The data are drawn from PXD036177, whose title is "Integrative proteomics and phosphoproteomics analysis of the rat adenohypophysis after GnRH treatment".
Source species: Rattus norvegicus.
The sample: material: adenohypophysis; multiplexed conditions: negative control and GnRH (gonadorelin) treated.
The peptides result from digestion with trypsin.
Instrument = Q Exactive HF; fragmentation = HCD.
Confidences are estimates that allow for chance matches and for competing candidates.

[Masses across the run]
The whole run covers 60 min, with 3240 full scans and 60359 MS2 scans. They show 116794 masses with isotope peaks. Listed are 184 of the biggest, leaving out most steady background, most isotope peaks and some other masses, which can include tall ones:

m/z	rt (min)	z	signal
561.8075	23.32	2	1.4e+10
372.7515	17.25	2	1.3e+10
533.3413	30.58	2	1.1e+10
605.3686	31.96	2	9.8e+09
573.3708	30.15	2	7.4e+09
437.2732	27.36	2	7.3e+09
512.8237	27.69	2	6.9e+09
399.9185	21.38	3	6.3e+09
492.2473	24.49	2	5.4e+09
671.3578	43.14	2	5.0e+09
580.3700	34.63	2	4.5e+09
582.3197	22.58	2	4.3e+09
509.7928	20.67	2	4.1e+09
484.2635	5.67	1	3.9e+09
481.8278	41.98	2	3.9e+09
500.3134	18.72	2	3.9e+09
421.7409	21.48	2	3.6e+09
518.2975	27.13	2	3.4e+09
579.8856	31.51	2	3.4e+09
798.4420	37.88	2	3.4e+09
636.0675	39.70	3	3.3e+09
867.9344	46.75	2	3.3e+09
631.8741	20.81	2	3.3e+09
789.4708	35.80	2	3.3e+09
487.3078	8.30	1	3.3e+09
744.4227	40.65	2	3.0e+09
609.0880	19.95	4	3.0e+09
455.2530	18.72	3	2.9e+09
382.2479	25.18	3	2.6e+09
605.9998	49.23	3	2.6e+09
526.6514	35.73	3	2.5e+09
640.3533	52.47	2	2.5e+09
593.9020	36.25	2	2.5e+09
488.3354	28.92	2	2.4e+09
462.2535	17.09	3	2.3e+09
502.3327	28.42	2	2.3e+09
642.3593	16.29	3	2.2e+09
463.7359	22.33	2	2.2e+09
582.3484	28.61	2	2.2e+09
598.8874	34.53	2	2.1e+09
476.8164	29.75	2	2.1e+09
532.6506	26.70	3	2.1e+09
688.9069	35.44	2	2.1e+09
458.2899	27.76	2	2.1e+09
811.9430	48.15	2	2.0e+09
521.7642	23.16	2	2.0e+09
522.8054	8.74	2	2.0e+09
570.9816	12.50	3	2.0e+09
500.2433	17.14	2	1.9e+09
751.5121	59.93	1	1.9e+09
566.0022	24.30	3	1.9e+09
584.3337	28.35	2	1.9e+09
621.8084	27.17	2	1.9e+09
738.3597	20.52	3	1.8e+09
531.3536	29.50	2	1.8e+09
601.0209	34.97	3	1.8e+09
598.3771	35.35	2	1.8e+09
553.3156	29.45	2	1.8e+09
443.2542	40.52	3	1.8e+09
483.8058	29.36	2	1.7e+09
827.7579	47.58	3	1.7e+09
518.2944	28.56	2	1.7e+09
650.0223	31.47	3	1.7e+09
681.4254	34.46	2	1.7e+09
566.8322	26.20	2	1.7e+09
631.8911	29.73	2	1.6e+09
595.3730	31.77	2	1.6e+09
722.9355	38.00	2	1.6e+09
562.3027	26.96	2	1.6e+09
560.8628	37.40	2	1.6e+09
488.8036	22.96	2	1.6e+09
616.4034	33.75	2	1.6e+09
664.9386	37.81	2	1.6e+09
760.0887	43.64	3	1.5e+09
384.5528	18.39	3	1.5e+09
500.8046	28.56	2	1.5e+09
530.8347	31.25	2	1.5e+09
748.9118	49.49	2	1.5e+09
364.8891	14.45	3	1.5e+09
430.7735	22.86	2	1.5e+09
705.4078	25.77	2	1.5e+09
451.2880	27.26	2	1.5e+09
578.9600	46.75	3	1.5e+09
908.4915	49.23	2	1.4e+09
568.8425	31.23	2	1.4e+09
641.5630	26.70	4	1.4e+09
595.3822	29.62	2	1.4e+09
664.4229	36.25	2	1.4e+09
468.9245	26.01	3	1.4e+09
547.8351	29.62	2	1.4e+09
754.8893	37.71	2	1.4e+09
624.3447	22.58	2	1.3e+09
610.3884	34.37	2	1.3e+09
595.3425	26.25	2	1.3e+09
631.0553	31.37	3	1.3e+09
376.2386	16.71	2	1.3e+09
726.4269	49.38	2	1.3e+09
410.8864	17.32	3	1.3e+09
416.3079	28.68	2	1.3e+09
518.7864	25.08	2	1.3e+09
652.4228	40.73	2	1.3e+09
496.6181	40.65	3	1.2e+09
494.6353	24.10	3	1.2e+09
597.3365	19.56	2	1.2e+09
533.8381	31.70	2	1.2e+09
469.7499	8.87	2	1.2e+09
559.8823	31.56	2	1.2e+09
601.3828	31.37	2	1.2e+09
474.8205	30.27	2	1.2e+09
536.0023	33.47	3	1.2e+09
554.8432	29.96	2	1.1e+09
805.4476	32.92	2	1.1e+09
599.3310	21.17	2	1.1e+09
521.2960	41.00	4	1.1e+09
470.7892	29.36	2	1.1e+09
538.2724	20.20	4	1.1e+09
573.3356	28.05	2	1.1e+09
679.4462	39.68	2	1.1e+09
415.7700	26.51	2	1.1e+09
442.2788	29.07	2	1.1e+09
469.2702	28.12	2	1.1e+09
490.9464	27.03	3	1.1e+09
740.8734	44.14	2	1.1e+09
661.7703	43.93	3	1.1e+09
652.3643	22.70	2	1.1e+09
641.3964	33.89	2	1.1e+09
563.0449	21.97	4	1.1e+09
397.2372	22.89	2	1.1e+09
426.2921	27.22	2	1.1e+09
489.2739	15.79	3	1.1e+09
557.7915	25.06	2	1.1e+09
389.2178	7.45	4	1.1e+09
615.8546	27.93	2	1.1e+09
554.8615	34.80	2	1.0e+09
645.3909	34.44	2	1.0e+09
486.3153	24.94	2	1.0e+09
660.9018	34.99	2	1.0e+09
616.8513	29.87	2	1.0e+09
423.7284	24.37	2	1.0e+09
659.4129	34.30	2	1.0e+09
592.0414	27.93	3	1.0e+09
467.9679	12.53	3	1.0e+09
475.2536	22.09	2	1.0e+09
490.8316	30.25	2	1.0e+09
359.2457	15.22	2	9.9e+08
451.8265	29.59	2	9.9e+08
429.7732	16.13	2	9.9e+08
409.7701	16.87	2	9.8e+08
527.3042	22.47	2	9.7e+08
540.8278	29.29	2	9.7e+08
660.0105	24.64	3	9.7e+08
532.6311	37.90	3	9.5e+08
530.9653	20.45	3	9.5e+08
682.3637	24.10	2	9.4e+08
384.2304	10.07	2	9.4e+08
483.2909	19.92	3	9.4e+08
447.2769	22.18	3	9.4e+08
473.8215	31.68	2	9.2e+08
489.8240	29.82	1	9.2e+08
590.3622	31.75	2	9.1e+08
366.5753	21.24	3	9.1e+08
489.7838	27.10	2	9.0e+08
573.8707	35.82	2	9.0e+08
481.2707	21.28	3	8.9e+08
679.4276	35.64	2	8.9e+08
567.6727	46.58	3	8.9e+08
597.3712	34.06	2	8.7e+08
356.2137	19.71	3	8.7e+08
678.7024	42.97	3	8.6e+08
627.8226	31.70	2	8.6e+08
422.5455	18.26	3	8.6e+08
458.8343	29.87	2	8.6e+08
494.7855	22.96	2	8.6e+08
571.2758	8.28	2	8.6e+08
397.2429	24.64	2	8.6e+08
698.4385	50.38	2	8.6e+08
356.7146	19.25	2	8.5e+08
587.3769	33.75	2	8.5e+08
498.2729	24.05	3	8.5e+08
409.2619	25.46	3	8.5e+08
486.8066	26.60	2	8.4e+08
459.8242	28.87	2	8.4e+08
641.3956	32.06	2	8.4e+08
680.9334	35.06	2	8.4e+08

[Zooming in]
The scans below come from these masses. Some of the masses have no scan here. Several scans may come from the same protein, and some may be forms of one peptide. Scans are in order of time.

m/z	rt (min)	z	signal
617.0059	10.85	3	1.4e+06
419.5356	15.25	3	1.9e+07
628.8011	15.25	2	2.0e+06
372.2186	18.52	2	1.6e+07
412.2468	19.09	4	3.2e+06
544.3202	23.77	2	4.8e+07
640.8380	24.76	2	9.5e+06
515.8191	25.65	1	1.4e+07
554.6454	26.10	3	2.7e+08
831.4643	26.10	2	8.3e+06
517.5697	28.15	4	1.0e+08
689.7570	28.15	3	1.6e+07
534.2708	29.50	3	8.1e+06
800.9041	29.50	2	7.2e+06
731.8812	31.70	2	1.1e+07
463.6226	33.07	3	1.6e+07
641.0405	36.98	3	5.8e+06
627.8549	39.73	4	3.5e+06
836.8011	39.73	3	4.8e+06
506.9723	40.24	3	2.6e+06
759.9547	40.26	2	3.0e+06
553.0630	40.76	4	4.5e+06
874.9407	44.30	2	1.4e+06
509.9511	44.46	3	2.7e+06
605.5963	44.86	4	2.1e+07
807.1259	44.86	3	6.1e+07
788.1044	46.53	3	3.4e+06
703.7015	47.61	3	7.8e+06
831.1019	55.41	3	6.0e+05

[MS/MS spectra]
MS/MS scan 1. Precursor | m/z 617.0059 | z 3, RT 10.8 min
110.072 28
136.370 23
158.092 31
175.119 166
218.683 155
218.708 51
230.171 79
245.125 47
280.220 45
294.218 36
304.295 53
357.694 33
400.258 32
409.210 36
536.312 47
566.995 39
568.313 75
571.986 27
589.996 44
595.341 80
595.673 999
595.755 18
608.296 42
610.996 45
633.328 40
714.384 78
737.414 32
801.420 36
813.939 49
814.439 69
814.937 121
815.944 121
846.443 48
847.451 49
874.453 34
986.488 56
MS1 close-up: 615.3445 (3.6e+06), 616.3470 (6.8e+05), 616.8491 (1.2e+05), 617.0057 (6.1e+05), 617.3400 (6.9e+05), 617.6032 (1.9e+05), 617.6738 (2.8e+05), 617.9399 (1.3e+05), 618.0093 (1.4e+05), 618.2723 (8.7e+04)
Annotation: y1 175.119; y6 714.384; y6^2+ 357.694; y7 801.420; y9 986.488; b1^2+ 294.218; b6^2+ 568.313; y1-NH3 158.092; y2-NH3 245.125; p-CH4SO^3+ 595.673; p-H2O^3+ 610.996; tag ion 230.171
Likeliest peptide: [TMT6plex]-K[TMT6plex]M[Oxidation]EGQSPQQVSR
Estimated confidence: 90%
Other possibilities: none

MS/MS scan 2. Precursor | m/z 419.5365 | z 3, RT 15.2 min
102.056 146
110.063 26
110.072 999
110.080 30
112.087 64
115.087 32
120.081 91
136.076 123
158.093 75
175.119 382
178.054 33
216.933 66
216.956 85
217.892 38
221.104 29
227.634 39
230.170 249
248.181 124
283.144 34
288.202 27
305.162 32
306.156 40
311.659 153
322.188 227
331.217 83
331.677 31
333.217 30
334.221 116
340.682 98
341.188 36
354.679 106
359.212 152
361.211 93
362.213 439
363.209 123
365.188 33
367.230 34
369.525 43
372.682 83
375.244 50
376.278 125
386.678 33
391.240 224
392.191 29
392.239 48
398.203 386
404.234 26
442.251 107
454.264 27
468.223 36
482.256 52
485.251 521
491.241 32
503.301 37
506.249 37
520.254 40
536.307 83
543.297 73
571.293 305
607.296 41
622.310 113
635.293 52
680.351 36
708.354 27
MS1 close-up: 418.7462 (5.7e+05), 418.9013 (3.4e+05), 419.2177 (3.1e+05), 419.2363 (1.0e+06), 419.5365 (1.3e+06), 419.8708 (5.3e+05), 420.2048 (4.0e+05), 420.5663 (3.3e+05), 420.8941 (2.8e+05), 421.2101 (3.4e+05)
Annotation: y1 175.119; y2 322.188; y3 485.251; y4 622.310; y4^2+ 311.659; b1 359.212; b2 506.249; b3 635.293; b4^2+ 386.678; y1-NH3 158.093; y2-NH3 305.162; y3-NH3 468.223; b2-CH4SO 442.251; b3-CH4SO 571.293; b4-CH4SO 708.354; a1 331.217; a3 607.296; p-CH4SO^3+ 398.203; Imm-E 102.056; Imm-H 110.072; Imm-R-NH3 112.087; Imm-F 120.081; Imm-Y 136.076; tag ion 230.170
Likeliest peptide: [TMT6plex]-EM[Oxidation]EHYFR
Estimated confidence: 99%
Other possibilities: none

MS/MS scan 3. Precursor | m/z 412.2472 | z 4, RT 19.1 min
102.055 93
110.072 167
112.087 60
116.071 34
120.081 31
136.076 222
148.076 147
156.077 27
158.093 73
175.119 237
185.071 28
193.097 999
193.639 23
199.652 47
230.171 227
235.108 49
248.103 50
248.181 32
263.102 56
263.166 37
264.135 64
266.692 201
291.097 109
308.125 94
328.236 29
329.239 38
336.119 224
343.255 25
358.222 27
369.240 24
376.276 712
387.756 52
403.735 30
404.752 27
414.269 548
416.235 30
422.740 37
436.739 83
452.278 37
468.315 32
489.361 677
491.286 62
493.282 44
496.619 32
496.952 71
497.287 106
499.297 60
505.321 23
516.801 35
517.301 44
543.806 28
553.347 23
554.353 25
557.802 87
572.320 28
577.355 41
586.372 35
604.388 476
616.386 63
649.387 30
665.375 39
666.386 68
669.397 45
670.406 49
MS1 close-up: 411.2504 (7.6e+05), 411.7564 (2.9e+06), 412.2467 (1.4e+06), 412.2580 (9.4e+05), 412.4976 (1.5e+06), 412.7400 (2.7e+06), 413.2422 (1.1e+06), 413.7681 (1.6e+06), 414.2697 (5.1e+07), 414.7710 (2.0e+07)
Annotation: y1 175.119; y2^2+ 266.692; y4^2+ 387.756; y5^2+ 452.278; y6^2+ 516.801; b1^2+ 193.639; b5^2+ 436.739; b6^2+ 493.282; b7^2+ 557.802; b8^3+ 491.286; y1-NH3 158.093; y7-H2O^2+ 572.320; b2-NH3 468.315; Imm-E 102.055; Imm-R-NH3 112.087; tag ion 230.171; y6^2+ isotope 517.301
Likeliest peptide: [TMT6plex]-RVEEELEK[TMT6plex]R
Estimated confidence: 85%
Other possibilities: none

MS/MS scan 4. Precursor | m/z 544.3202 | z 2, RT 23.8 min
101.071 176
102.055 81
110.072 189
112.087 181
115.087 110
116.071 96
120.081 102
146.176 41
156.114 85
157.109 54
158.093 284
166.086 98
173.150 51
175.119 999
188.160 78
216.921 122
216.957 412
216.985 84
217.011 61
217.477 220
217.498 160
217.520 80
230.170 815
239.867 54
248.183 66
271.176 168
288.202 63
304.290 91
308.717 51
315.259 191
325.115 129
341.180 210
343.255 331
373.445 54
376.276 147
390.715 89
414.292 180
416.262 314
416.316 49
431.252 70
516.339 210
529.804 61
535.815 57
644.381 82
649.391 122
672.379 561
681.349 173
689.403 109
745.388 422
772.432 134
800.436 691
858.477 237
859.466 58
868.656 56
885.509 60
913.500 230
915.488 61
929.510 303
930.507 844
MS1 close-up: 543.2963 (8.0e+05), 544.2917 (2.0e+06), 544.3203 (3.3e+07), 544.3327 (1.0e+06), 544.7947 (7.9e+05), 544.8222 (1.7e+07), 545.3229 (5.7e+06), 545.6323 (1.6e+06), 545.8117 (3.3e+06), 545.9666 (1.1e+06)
Annotation: y1 175.119; y2 288.202; y3 416.262; y6 745.388; b1 343.255; b2 414.292; b4 672.379; b5 800.436; y1-H2O 157.109; y1-NH3 158.093; y2-NH3 271.176; a1 315.259; a4 644.381; Imm-Q 101.071; Imm-E 102.055; Imm-R-NH3 112.087; tag ion 230.170
Likeliest peptide: [TMT6plex]-LAEEQLR
Estimated confidence: 85%
Other possibilities: none

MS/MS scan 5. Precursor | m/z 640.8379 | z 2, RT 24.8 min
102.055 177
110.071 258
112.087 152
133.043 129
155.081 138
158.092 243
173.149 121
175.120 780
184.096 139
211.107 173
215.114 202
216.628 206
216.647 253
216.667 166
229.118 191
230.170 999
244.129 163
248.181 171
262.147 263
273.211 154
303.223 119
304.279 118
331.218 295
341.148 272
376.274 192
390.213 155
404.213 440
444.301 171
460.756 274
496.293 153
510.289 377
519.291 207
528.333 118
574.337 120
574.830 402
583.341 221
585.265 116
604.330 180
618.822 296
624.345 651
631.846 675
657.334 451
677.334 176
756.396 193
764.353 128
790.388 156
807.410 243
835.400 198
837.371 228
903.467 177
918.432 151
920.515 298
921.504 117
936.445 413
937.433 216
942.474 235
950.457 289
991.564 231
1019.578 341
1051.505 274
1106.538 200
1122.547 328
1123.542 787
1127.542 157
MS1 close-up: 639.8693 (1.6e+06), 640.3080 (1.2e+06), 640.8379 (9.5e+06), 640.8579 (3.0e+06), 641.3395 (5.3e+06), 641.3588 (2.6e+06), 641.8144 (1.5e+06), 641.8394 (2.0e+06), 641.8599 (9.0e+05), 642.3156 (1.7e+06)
Annotation: y1 175.120; y6 677.334; y7 837.371; y8 950.457; b1 331.218; b2 444.301; b3 604.330; b4 764.353; b5 835.400; b6 936.445; b8 1106.538; y1-NH3 158.092; y2-NH3 215.114; b6-H2O 918.432; a1 303.223; Imm-R-NH3 112.087; Imm-C(cam) 133.043; tag ion 230.170
Likeliest peptide: [TMT6plex]-TLC[Carbamidomethyl]C[Carbamidomethyl]ATIGR
Estimated confidence: 99%
Other possibilities: none

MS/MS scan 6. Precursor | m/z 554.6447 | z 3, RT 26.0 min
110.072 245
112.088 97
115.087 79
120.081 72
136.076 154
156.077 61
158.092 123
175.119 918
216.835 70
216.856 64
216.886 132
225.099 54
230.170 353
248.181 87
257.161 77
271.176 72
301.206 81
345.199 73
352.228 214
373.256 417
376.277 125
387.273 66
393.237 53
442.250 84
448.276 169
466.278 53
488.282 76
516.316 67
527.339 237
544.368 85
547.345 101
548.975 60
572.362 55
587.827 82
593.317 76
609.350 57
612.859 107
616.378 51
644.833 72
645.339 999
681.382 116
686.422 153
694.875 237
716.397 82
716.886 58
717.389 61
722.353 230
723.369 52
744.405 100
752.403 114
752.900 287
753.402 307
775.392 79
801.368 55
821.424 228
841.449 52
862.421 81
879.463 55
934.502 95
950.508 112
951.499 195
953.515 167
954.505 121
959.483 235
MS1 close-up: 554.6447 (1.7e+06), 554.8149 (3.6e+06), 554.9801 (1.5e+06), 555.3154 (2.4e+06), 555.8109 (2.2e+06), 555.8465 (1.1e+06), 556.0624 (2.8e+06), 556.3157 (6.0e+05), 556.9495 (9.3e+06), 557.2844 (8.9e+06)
Annotation: y1 175.119; y3 373.256; y4 488.282; y7 775.392; y8 862.421; y9 959.483; b1 301.206; b2 448.276; b3 547.345; b4^2+ 352.228; b9^2+ 587.827; b10^2+ 645.339; b11^2+ 694.875; b12^2+ 744.405; y1-NH3 158.092; y2-NH3 257.161; b4-NH3 686.422; p-NH3^3+ 548.975; Imm-R-NH3 112.088; Imm-F 120.081; tag ion 230.170
Likeliest peptide: [TMT6plex]-AFVRPSGTEDVVR
Estimated confidence: 99%
Other possibilities: none
Apparently also in the isolation window: [TMT6plex]-YAEEVIR [z=2] - y3 387.273; y4 516.316; b3 593.317; y6 716.397; b4 722.353; b5 821.424

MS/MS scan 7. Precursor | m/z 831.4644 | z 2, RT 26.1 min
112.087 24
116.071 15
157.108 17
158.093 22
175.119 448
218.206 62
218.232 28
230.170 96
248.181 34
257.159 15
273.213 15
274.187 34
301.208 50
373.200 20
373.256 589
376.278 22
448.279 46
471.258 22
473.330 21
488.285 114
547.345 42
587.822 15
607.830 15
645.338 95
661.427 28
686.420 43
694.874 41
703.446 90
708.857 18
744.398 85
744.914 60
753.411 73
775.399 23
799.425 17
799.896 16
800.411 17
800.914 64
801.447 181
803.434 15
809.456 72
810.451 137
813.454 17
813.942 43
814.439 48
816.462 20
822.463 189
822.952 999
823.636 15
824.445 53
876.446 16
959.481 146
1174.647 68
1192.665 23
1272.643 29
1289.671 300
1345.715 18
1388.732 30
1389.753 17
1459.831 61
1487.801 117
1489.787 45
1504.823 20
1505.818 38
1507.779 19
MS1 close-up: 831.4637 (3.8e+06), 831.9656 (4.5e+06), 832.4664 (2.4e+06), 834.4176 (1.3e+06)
The same neutral mass as scan 6, in a different charge state and at about the same time. Recurring here: that scan's b9^2+, b10^2+, b11^2+, y1, y3, y4, y7 and y9.
Annotation: y1 175.119; y2 274.187; y3 373.256; y4 488.285; y7 775.399; y9 959.481; y11^2+ 607.830; b1 301.208; b2 448.279; b3 547.345; b4 703.446; b9 1174.647; b9^2+ 587.822; b10 1289.671; b10^2+ 645.338; b11 1388.732; b11^2+ 694.874; b12 1487.801; y1-H2O 157.108; y1-NH3 158.093; y2-NH3 257.159; y4-NH3 471.258; b4-NH3 686.420; b10-NH3 1272.643; a1 273.213; p-H2O^2+ 822.463; p-NH3^2+ 822.952; Imm-R-NH3 112.087; tag ion 230.170
Likeliest peptide: [TMT6plex]-AFVRPSGTEDVVR
Estimated confidence: 99%
Other possibilities: none

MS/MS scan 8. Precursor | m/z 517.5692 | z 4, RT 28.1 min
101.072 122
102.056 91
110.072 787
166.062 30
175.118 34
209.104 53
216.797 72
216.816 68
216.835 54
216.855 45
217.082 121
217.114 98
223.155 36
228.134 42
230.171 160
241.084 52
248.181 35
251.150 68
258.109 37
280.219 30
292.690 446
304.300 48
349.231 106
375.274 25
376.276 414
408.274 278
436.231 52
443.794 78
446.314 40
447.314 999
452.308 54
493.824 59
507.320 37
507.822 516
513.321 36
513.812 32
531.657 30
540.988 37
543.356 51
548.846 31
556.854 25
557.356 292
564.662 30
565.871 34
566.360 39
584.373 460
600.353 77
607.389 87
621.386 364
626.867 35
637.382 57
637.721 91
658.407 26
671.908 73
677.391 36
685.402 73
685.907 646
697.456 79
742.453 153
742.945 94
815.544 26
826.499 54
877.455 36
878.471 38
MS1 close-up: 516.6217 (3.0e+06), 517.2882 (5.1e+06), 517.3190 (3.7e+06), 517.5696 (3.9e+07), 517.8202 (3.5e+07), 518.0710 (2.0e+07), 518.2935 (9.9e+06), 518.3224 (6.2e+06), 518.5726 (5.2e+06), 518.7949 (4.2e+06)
Annotation: y1 376.276; y2 447.314; y3 584.373; y3^2+ 292.690; y4 697.456; y4^2+ 349.231; y5 826.499; y9^2+ 626.867; b3 815.544; b3^2+ 408.274; b4^2+ 443.794; b5^2+ 507.822; b6^2+ 557.356; b7^2+ 621.386; b8^2+ 685.907; b9^2+ 742.453; b10^3+ 540.988; b11^3+ 564.662; y3-H2O 566.360; b6-NH3^2+ 548.846; b8-NH3^2+ 677.391; internal HA 209.104; internal LH-CO 223.155; internal QV 228.134; internal LH 251.150; internal QE 258.109; Imm-Q 101.072; Imm-E 102.056; Imm-H 110.072; tag ion 230.171
Likeliest peptide: [TMT6plex]-K[TMT6plex]LDAQVQELHAK[TMT6plex]
Estimated confidence: 99%
Other possibilities: none

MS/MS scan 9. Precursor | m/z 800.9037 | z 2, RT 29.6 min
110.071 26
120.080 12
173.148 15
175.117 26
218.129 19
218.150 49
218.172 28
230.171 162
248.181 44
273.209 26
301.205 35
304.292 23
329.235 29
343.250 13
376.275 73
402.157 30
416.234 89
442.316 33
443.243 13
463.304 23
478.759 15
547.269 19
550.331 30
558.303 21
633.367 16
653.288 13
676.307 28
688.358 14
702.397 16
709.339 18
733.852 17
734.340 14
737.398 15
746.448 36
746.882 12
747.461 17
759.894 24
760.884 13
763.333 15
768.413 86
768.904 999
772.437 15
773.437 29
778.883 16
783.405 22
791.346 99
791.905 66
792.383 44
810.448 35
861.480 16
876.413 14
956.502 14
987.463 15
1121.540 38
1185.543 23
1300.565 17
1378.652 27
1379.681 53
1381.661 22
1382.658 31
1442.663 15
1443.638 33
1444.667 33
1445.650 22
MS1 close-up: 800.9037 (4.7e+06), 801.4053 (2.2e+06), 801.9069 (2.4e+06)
Annotation: y1 376.275; y2 463.304; y3 550.331; y5 810.448; y8 1185.543; y9 1300.565; b1 301.205; b2 416.234; b3 547.269; b4 676.307; b5 791.346; y4-CH4SO 633.367; y6-CH4SO 861.480; b7-CH4SO 987.463; a1 273.209; p-H2O^2+ 791.905; p-NH3^2+ 792.383; tag ion 230.171
Likeliest peptide: [TMT6plex]-ADMEDLM[Oxidation]SSK[TMT6plex]
Estimated confidence: 99%
Other possibilities: none

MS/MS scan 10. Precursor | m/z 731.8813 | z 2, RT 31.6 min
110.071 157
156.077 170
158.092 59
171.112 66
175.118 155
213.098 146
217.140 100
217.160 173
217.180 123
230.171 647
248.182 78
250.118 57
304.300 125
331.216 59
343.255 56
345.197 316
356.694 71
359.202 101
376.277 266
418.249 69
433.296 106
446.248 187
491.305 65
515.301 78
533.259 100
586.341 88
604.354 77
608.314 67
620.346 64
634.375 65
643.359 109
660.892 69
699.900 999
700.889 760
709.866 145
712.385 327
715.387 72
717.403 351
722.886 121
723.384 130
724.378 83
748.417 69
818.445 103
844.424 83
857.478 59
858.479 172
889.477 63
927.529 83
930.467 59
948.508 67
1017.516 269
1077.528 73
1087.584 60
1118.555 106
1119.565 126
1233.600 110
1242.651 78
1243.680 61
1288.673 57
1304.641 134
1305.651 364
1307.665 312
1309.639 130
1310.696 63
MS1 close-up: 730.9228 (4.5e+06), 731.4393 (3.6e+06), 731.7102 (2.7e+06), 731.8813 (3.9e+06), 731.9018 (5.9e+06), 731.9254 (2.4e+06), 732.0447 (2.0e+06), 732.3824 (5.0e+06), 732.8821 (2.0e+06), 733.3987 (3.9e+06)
Annotation: y1 175.118; y10 1017.516; y11 1118.555; b1 345.197; b2 446.248; b7 927.529; b8 1087.584; y1-NH3 158.092; a2 418.249; a3 515.301; p-H2O^2+ 722.886; tag ion 230.171; p-H2O^2+ isotope 723.384; y11 isotope 1119.565
Likeliest peptide: [TMT6plex]-DTPLSLAC[Carbamidomethyl]SGGR
Estimated confidence: 70%
Other possibilities: none

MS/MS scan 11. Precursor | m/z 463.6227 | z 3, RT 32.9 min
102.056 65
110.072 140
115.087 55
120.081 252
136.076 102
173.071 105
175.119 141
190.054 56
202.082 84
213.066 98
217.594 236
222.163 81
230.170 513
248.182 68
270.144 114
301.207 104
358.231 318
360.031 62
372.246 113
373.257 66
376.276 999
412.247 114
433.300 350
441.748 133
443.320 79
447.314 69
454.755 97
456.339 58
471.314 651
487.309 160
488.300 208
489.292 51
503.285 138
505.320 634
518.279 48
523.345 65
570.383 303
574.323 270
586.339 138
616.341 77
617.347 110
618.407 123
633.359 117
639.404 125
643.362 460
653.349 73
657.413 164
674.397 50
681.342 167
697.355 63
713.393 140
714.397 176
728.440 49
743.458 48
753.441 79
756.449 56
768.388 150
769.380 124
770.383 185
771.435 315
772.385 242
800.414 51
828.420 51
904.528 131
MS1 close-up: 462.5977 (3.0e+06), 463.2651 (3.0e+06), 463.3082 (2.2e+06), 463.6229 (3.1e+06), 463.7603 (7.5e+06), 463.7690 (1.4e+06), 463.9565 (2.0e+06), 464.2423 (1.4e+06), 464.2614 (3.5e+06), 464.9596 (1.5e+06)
Annotation: y1 376.276; y2 505.320; y3 618.407; b1 358.231; b2 471.314; b3 570.383; b4 657.413; y2-H2O 487.309; y2-NH3 488.300; b4-H2O 639.404; b5-H2O 753.441; a2 443.320; Imm-E 102.056; tag ion 230.170
Likeliest peptide: [TMT6plex]-QIVSNLEK[TMT6plex]
Estimated confidence: 65%
Other possibilities: [TMT6plex]-QLVSNLEK[TMT6plex] (confidence 35%)
The sequence fits with Ile and with Leu.

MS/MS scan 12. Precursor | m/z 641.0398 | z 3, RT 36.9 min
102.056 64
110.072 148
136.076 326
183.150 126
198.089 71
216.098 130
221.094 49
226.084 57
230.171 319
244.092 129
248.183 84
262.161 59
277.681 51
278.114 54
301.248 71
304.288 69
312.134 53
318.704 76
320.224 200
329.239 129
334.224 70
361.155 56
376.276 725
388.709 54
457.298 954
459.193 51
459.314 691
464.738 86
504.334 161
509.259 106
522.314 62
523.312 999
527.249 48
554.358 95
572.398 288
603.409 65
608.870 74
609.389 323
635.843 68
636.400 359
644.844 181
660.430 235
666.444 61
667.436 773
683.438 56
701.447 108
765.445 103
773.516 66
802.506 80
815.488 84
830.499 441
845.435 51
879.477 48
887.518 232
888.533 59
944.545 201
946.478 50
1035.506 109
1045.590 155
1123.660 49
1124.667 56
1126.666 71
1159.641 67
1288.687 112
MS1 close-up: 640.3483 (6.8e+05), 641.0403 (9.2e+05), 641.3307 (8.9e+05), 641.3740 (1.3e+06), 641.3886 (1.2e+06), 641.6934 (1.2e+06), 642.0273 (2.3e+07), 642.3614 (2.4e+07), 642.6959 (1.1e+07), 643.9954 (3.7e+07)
Annotation: y1 376.276; y2 504.334; y3 603.409; y4 660.430; y5 773.516; b8 1035.506; b6-H2O 845.435; b7-H2O 946.478; Imm-E 102.056; tag ion 230.171
Likeliest peptide: [TMT6plex]-TSQETSTALLGVQK[TMT6plex]
Estimated confidence: 90%
Other possibilities: none
Apparently also in the isolation window: [TMT6plex]-VQPIYGGTNEIM[Oxidation]K[TMT6plex] [z=3] - b2 457.298; y2 523.312; y3 636.400; b4 667.436; y4 765.445; b5 830.499; b6 887.518; b7 944.545; b8 1045.590; b9 1159.641; b10 1288.687

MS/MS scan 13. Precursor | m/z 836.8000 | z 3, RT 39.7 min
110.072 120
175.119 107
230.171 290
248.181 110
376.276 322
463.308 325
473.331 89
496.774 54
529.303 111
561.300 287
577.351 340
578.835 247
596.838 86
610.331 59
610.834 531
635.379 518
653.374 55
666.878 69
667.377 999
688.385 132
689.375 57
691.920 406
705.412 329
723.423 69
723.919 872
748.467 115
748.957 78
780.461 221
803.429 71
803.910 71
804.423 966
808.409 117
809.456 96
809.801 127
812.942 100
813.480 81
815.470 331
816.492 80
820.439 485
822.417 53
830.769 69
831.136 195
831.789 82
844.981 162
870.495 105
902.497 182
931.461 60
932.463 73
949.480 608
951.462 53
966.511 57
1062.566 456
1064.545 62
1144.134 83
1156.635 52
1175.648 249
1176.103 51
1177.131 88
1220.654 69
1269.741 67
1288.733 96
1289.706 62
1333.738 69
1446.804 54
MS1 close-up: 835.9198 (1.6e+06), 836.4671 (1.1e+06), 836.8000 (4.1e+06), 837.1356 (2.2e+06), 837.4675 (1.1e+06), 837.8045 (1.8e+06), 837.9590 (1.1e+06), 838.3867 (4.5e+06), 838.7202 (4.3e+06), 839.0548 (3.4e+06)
Annotation: y1 376.276; y2 463.308; y3 577.351; y4 705.412; y5 820.439; y6 949.480; y7 1062.566; y8 1175.648; y9 1288.733; b4^2+ 496.774; b5^2+ 561.300; b6 1220.654; b6^2+ 610.834; b7 1333.738; b7^2+ 667.377; b8^2+ 723.919; b9^2+ 780.461; b10^2+ 844.981; b11^2+ 902.497; y4-NH3 688.385; y6-H2O 931.461; b7-CH4SO 1269.741; p-CH4SO^3+ 815.470; tag ion 230.171
Likeliest peptide: [TMT6plex]-K[TMT6plex]M[Oxidation]EEEVLLLEDQNSK[TMT6plex]
Estimated confidence: 99%
Other possibilities: none

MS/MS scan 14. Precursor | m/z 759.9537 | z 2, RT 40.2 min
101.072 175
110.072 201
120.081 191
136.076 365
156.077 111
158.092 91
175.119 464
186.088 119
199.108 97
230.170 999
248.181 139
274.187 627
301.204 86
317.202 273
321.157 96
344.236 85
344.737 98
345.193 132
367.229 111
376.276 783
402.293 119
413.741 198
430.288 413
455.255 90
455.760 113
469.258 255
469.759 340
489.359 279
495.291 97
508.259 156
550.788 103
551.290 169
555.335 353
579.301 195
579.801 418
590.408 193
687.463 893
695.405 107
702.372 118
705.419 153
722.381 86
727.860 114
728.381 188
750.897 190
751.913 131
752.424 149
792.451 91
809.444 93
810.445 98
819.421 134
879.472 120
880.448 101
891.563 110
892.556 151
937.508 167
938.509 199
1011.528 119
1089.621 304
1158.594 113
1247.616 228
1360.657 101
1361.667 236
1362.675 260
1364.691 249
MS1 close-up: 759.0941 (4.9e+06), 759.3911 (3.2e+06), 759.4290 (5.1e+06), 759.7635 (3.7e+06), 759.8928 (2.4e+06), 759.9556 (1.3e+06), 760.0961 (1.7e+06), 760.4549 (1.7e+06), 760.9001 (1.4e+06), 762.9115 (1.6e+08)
Annotation: y1 376.276; y4 705.419; y5 792.451; y8 1089.621; b1 317.202; b2 430.288; a2 402.293; tag ion 230.170
Likeliest peptide: [TMT6plex]-SLPLSSPTMK[TMT6plex]
Estimated confidence: 99%
Other possibilities: none
Apparently also in the isolation window: [TMT6plex]-HQSLGGQYGVQGFPTIK[TMT6plex] [z=3] - y2 489.359; b2 495.291; y3 590.408; y4 687.463; b4 695.405; b5 752.424; b6 809.444; b7 937.508

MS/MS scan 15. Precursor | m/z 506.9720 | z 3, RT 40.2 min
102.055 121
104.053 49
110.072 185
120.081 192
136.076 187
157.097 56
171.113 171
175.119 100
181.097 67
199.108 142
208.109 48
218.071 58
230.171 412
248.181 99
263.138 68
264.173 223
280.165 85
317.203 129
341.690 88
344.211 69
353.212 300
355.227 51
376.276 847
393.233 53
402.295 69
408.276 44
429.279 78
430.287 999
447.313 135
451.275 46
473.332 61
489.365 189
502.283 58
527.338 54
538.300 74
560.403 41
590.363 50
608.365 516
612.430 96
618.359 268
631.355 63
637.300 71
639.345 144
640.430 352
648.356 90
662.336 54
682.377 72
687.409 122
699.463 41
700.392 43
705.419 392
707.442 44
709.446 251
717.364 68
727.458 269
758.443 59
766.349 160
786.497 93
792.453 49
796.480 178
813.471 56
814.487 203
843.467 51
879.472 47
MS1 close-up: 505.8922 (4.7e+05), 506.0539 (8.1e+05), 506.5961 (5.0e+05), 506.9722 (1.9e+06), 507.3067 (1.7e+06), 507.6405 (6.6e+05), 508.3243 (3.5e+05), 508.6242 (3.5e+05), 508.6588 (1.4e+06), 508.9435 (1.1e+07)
Same neutral mass as scan 14, at another charge and at about the same time. The peaks in common include that scan's b1, b2, y1, y4 and y5.
Annotation: y1 376.276; y3 608.365; y4 705.419; y4^2+ 353.212; y5 792.453; b1 317.203; b2 430.287; b3 527.338; b4 640.430; b5 727.458; b6 814.487; y4-H2O 687.409; y4-H2O^2+ 344.211; b5-H2O 709.446; b6-H2O 796.480; a2 402.295; a4 612.430; a5 699.463; a6 786.497; internal PT-CO 171.113; internal PT-H2O 181.097; internal PT 199.108; Imm-M 104.053; tag ion 230.171
Likeliest peptide: [TMT6plex]-SLPLSSPTMK[TMT6plex]
Estimated confidence: 99%
Other possibilities: none

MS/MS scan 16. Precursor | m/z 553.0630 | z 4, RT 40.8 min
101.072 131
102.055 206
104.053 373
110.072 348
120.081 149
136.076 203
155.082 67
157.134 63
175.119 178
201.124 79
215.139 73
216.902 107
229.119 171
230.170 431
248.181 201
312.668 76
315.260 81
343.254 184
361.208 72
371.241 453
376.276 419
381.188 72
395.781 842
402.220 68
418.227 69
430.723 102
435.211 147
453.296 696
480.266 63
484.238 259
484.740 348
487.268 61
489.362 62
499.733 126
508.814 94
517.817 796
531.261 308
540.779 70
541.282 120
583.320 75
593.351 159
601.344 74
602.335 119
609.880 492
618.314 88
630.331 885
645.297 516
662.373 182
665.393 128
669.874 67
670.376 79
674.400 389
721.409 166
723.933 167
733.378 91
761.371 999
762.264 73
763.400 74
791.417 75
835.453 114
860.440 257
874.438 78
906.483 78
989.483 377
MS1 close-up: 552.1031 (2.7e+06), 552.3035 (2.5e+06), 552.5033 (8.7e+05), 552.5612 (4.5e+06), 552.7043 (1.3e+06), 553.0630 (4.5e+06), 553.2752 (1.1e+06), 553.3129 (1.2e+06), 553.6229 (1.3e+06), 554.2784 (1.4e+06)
Annotation: y1 376.276; y3^2+ 395.781; y4^2+ 453.296; y5^2+ 517.817; y7^2+ 609.880; y8^2+ 674.400; y9^2+ 723.933; b2 402.220; b3 531.261; b4 630.331; b5 761.371; b6 860.440; b7 989.483; y5-H2O^2+ 508.814; y8-H2O^2+ 665.393; a4 602.335; a5 733.378; internal EV-CO 201.124; internal EV 229.119; Imm-E 102.055; Imm-M 104.053; tag ion 230.170
Likeliest peptide: [TMT6plex]-GDEVMVELAEN[Deamidated]GK[TMT6plex]K[TMT6plex] with an M+2 precursor
Estimated confidence: 90%
Other possibilities: none

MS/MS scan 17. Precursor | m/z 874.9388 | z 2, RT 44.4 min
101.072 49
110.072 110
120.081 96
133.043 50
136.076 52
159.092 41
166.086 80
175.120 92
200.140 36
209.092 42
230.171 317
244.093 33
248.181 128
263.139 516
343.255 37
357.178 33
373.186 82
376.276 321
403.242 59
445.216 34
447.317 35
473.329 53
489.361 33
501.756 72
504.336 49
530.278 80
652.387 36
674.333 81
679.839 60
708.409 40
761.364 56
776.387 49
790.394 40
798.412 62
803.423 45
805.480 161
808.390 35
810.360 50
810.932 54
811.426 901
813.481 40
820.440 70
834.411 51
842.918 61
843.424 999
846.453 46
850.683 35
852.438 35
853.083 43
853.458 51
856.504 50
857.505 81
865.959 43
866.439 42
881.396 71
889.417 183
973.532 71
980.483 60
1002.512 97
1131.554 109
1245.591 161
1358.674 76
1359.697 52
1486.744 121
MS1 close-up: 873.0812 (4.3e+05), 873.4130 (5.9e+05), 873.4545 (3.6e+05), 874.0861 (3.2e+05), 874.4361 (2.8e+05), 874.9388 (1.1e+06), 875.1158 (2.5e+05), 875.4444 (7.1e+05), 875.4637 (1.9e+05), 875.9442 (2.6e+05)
Annotation: y1 166.086; y2 263.139; b3 530.278; b5 674.333; b6 761.364; b7 889.417; b8 1002.512; b9 1131.554; b10 1245.591; b11 1358.674; b12 1486.744; y3-H2O 373.186; y7-NH3 843.424; internal IEN 357.178; Imm-Q 101.072; Imm-F 120.081; tag ion 230.171
Likeliest peptide: [TMT6plex]-GQDGSSQIENIQPF
Estimated confidence: 99%
Other possibilities: none

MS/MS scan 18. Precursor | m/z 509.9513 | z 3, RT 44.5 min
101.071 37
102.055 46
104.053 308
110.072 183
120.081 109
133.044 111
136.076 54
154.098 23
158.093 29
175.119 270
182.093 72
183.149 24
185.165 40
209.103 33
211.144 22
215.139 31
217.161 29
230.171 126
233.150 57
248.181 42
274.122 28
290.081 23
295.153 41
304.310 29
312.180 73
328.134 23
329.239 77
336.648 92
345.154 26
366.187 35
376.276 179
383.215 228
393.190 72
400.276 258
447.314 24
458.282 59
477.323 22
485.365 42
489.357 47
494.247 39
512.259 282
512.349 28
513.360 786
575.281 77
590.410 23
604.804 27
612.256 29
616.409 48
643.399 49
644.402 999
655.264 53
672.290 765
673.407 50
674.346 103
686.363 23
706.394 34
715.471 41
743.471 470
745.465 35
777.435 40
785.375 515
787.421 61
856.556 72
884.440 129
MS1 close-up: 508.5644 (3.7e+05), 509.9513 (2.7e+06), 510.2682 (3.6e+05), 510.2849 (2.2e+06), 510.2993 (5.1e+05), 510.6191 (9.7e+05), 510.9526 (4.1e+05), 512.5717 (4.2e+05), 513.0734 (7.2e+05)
Annotation: y1 175.119; y2 312.180; y3 383.215; y4 512.259; y5 672.290; y5^2+ 336.648; y6 785.375; y6^2+ 393.190; y7 884.440; b1 329.239; b2 400.276; b3 513.360; b4 644.402; b5 743.471; b6 856.556; y1-NH3 158.093; y2-NH3 295.153; y3-NH3 366.187; y4-H2O 494.247; y5-NH3 655.264; y5-NH3^2+ 328.134; a3 485.365; a4 616.409; a5 715.471; internal AH 209.103; internal LC[Carbamidomethyl] 274.122; internal C[Carbamidomethyl]E 290.081; Imm-E 102.055; Imm-M 104.053; Imm-H 110.072; Imm-C(cam) 133.044; tag ion 230.171
Likeliest peptide: [TMT6plex]-VALMVLC[Carbamidomethyl]EAHR
Estimated confidence: 99%
Other possibilities: none

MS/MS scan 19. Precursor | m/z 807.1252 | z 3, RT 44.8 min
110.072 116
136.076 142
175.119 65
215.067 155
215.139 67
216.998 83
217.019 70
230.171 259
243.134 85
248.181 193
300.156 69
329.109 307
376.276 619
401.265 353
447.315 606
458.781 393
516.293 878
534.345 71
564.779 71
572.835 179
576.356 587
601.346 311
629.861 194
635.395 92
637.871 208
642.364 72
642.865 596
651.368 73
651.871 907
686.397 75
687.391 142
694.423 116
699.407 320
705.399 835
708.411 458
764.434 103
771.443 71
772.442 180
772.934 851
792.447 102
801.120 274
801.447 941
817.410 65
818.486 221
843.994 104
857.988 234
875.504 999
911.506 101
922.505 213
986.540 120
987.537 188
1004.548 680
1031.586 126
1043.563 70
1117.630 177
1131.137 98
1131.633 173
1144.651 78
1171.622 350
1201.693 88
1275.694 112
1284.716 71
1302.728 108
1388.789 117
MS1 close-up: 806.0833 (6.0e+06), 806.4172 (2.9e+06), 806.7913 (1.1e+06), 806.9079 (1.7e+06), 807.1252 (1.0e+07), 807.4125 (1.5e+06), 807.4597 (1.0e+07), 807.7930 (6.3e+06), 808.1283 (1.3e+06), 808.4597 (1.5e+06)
Annotation: y1 376.276; y2 447.315; y3 576.356; y4 705.399; y5 818.486; y6 875.504; y7 1004.548; y8 1117.630; y10 1275.694; y11 1388.789; b3^2+ 401.265; b4^2+ 458.781; b5 1031.586; b5^2+ 516.293; b6 1144.651; b6^2+ 572.835; b7 1201.693; b7^2+ 601.346; b8 1302.728; b8^2+ 651.871; b9^2+ 708.411; b10^2+ 772.934; b11^2+ 801.447; b12^2+ 857.988; b13^2+ 922.505; y4-H2O 687.391; y7-H2O 986.540; b8-H2O 1284.716; b8-H2O^2+ 642.865; b9-H2O^2+ 699.407; b11-H2O^2+ 792.447; p-H2O^3+ 801.120; internal TI 215.139; internal IE 243.134; internal IEG 300.156; tag ion 230.171
Likeliest peptide: [TMT6plex]-K[TMT6plex]VDDDLGTIEGLEEAK[TMT6plex]
Estimated confidence: 99%
Other possibilities: none

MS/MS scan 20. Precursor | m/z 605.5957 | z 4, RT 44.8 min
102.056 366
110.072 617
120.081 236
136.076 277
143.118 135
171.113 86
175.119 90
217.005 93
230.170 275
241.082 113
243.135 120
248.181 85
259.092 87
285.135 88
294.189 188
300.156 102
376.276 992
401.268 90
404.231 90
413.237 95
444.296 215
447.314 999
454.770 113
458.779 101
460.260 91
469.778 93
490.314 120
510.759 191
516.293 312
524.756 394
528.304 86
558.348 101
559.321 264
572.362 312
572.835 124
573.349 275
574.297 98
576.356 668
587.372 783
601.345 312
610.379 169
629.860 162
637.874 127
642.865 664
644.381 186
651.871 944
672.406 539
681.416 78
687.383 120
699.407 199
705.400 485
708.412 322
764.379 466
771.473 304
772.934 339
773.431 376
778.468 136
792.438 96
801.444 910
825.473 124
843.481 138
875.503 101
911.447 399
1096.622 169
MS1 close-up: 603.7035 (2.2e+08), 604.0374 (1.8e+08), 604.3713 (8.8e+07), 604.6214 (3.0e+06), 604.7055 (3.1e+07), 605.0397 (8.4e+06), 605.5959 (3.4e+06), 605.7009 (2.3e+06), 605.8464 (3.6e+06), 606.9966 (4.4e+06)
Same neutral mass as scan 19, in a different charge state and at about the same time. The peaks in common include scan 19's b9^2+, b10^2+, b11^2+, y1, y2, y3, y4 and y6.
Annotation: y1 376.276; y2 447.314; y3 576.356; y4 705.400; y6 875.503; y8^2+ 559.321; b3^2+ 401.268; b4^2+ 458.779; b5^2+ 516.293; b6^2+ 572.835; b7^2+ 601.345; b8^2+ 651.871; b9^2+ 708.412; b10^2+ 772.934; b11^2+ 801.444; y3-H2O 558.348; y4-H2O 687.383; b8-H2O^2+ 642.865; b9-H2O^2+ 699.407; b11-H2O^2+ 792.438; internal LG-CO 143.118; internal LG 171.113; internal EE-H2O 241.082; internal IE 243.135; internal EE 259.092; internal IEG 300.156; internal IEGL 413.237; Imm-E 102.056; tag ion 230.170; b10^2+ isotope 773.431
Likeliest peptide: [TMT6plex]-K[TMT6plex]VDDDLGTIEGLEEAK[TMT6plex]
Estimated confidence: 99%
Other possibilities: none

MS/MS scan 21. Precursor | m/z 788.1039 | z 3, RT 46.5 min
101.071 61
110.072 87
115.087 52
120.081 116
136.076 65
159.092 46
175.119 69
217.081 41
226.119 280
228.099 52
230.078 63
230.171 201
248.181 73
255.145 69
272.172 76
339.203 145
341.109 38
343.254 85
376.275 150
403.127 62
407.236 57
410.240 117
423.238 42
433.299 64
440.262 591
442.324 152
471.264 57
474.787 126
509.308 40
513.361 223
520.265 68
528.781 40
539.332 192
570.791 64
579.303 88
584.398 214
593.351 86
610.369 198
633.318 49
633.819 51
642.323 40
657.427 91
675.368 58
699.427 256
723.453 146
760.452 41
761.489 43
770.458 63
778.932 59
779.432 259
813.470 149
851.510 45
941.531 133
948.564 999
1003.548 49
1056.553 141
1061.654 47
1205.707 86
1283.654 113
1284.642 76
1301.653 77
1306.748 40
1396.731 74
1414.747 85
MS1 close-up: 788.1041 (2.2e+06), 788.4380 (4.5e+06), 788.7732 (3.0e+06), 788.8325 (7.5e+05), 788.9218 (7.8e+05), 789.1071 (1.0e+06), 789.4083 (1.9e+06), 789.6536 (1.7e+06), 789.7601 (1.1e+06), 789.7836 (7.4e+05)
Annotation: y1 175.119; y2 272.172; y4 440.262; y5 539.332; y6 610.369; y7 723.453; y8 851.510; y9 948.564; y9^2+ 474.787; y10 1061.654; y12 1205.707; y13 1306.748; b1 343.254; b2 442.324; b3 513.361; b4 584.398; b5 699.427; b6 813.470; b7 941.531; b8 1056.553; b11 1301.653; b12 1414.747; y2-NH3 255.145; y4-NH3 423.238; b11-H2O 1283.654; b11-NH3 1284.642; b12-H2O 1396.731; internal DT 217.081; internal PQ 226.119; internal DN 230.078; internal LPQ 339.203; internal PQLA 410.240; internal PQLAV 509.308; Imm-Q 101.071; tag ion 230.171
Likeliest peptide: [TMT6plex]-LVAADNQDTGSLPQLAVPAPR
Estimated confidence: 99%
Other possibilities: none

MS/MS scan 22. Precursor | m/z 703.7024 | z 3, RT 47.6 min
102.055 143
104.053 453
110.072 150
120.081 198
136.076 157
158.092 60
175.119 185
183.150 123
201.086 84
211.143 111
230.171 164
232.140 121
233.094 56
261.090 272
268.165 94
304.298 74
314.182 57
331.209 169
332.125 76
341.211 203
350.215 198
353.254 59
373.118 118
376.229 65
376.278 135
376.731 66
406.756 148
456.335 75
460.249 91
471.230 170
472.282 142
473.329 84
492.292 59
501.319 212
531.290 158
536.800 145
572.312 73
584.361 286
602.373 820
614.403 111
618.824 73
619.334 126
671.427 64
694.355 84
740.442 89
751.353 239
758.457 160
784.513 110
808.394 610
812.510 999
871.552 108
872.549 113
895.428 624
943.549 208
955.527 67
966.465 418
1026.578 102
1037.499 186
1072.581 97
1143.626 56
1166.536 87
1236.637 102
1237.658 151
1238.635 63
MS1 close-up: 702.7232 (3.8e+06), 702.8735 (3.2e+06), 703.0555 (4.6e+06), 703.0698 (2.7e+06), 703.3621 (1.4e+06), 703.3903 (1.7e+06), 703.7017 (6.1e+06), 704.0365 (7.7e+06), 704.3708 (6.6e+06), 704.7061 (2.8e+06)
Annotation: y1 175.119; y2 232.140; y3 331.209; y4 460.249; y5 531.290; y6 694.355; y8 808.394; y9 895.428; y10 966.465; y11 1037.499; y12 1166.536; b3 501.319; b4 602.373; b6 812.510; b7 943.549; b8 1072.581; b9 1143.626; y1-NH3 158.092; y3-NH3 314.182; b4-H2O 584.361; a3 473.329; a6 784.513; internal PL-CO 183.150; internal EA 201.086; internal PL 211.143; internal ME-CO 233.094; internal ME 261.090; internal MEA 332.125; internal PLME 471.230; Imm-E 102.055; Imm-M 104.053; Imm-Y 136.076; tag ion 230.171
Likeliest peptide: [TMT6plex]-TGLTPLMEAASGGYAEVGR
Estimated confidence: 99%
Other possibilities: none

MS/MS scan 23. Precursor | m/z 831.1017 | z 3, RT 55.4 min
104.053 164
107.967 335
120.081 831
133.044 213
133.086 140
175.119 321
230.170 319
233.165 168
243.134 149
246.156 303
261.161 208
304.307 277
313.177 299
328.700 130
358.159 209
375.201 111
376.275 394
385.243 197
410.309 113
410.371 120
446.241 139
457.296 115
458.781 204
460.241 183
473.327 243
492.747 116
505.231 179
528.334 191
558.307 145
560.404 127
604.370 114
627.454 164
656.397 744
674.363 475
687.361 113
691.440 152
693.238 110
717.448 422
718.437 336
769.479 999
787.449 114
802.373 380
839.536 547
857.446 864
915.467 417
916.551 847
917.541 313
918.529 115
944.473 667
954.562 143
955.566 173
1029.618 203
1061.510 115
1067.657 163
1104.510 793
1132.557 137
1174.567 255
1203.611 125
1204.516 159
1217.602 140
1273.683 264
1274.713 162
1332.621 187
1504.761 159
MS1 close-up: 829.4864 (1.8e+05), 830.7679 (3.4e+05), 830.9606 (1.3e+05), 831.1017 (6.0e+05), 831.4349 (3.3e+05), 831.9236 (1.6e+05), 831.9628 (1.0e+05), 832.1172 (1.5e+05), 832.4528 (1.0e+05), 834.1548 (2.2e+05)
Annotation: y1 175.119; y2 246.156; y3 375.201; y4 446.241; y8 857.446; y9 944.473; y10 1104.510; y11 1217.602; y12 1332.621; b2 457.296; b3 528.334; b4 656.397; b5 769.479; b6 916.551; b7 1029.618; b9 1273.683; internal IF-CO 233.165; internal LE 243.134; internal IF 261.161; internal LED 358.159; internal FLED 505.231; Imm-F 120.081; Imm-C(cam) 133.044; tag ion 230.170
Likeliest peptide: [TMT6plex]-NLAQIFLEDLC[Carbamidomethyl]SPSQVAEAR with an M+1 precursor
Estimated confidence: 99%
Other possibilities: none

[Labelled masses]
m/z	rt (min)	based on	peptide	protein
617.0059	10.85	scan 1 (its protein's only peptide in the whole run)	[TMT6plex]-K[TMT6plex]M[Oxidation]EGQSPQQVSR	Tax1bp1 (rests on one peptide)
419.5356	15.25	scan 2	[TMT6plex]-EM[Oxidation]EHYFR	Pgm3
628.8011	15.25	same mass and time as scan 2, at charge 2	[TMT6plex]-EM[Oxidation]EHYFR	Pgm3
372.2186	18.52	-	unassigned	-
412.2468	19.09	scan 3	[TMT6plex]-RVEEELEK[TMT6plex]R	Arglu1
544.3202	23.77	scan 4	[TMT6plex]-LAEEQLR	Arglu1
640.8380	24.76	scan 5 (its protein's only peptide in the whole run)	[TMT6plex]-TLC[Carbamidomethyl]C[Carbamidomethyl]ATIGR	Fbn2 (rests on one peptide)
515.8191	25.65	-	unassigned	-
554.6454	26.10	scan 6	[TMT6plex]-AFVRPSGTEDVVR	Pgm3
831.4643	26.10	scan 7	[TMT6plex]-AFVRPSGTEDVVR	Pgm3
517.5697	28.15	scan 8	[TMT6plex]-K[TMT6plex]LDAQVQELHAK[TMT6plex]	Myh10
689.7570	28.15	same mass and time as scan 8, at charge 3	[TMT6plex]-K[TMT6plex]LDAQVQELHAK[TMT6plex]	Myh10
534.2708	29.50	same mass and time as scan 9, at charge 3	[TMT6plex]-ADMEDLM[Oxidation]SSK[TMT6plex]	Myh10
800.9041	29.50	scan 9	[TMT6plex]-ADMEDLM[Oxidation]SSK[TMT6plex]	Myh10
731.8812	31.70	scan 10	[TMT6plex]-DTPLSLAC[Carbamidomethyl]SGGR (uncertain)	Ankhd1, if the peptide is right
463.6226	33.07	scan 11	[TMT6plex]-QIVSNLEK[TMT6plex] (I or L uncertain)	Myh10 (or a close relative)
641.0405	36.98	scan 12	[TMT6plex]-TSQETSTALLGVQK[TMT6plex]	Ankhd1
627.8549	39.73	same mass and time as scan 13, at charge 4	[TMT6plex]-K[TMT6plex]M[Oxidation]EEEVLLLEDQNSK[TMT6plex]	Myh10
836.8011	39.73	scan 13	[TMT6plex]-K[TMT6plex]M[Oxidation]EEEVLLLEDQNSK[TMT6plex]	Myh10
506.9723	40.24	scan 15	[TMT6plex]-SLPLSSPTMK[TMT6plex]	Ankhd1
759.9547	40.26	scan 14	[TMT6plex]-SLPLSSPTMK[TMT6plex]	Ankhd1
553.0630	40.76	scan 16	[TMT6plex]-GDEVMVELAEN[Deamidated]GK[TMT6plex]K[TMT6plex] with an M+2 precursor	Myh10
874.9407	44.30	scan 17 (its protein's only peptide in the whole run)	[TMT6plex]-GQDGSSQIENIQPF	Stat6 (rests on one peptide)
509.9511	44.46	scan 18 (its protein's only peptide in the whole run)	[TMT6plex]-VALMVLC[Carbamidomethyl]EAHR	Ehmt2 (rests on one peptide)
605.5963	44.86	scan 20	[TMT6plex]-K[TMT6plex]VDDDLGTIEGLEEAK[TMT6plex]	Myh10
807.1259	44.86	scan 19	[TMT6plex]-K[TMT6plex]VDDDLGTIEGLEEAK[TMT6plex]	Myh10
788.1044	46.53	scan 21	[TMT6plex]-LVAADNQDTGSLPQLAVPAPR	Ankhd1
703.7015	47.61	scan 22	[TMT6plex]-TGLTPLMEAASGGYAEVGR	Ankhd1
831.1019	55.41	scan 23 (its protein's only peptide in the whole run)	[TMT6plex]-NLAQIFLEDLC[Carbamidomethyl]SPSQVAEAR with an M+1 precursor	Armc7 (rests on one peptide)

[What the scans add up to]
- Scans 2, 6 and 7: 2 peptides of Phosphoacetylglucosamine mutase (Pgm3, A6I1U8). These scans cover residues 223-229 and 493-505 of its 552 residues.
- Scans 3 and 4: 2 peptides of Arginine and glutamate-rich protein 1 (Arglu1, Q5BJT0). These scans cover residues 139-147 and 217-223 of its 271 residues.
- Scans 8, 9, 11, 13, 16, 19 and 20: 6 peptides of Myosin-10 (Myh10, Q9JLT0). These scans cover residues 55-68, 982-996, 1256-1267, 1379-1394, 1441-1448 and 1511-1520 of its 1976 residues. 1 of the peptides could also come from a close relative.
- Scans 12, 14, 15, 21 and 22: 4 peptides of K Homology domain-containing protein (Ankhd1, A0ABK0LAD1). These scans cover residues 728-741, 1248-1266, 1655-1664 and 2102-2122 of its 2540 residues. Scan 10 may belong here too.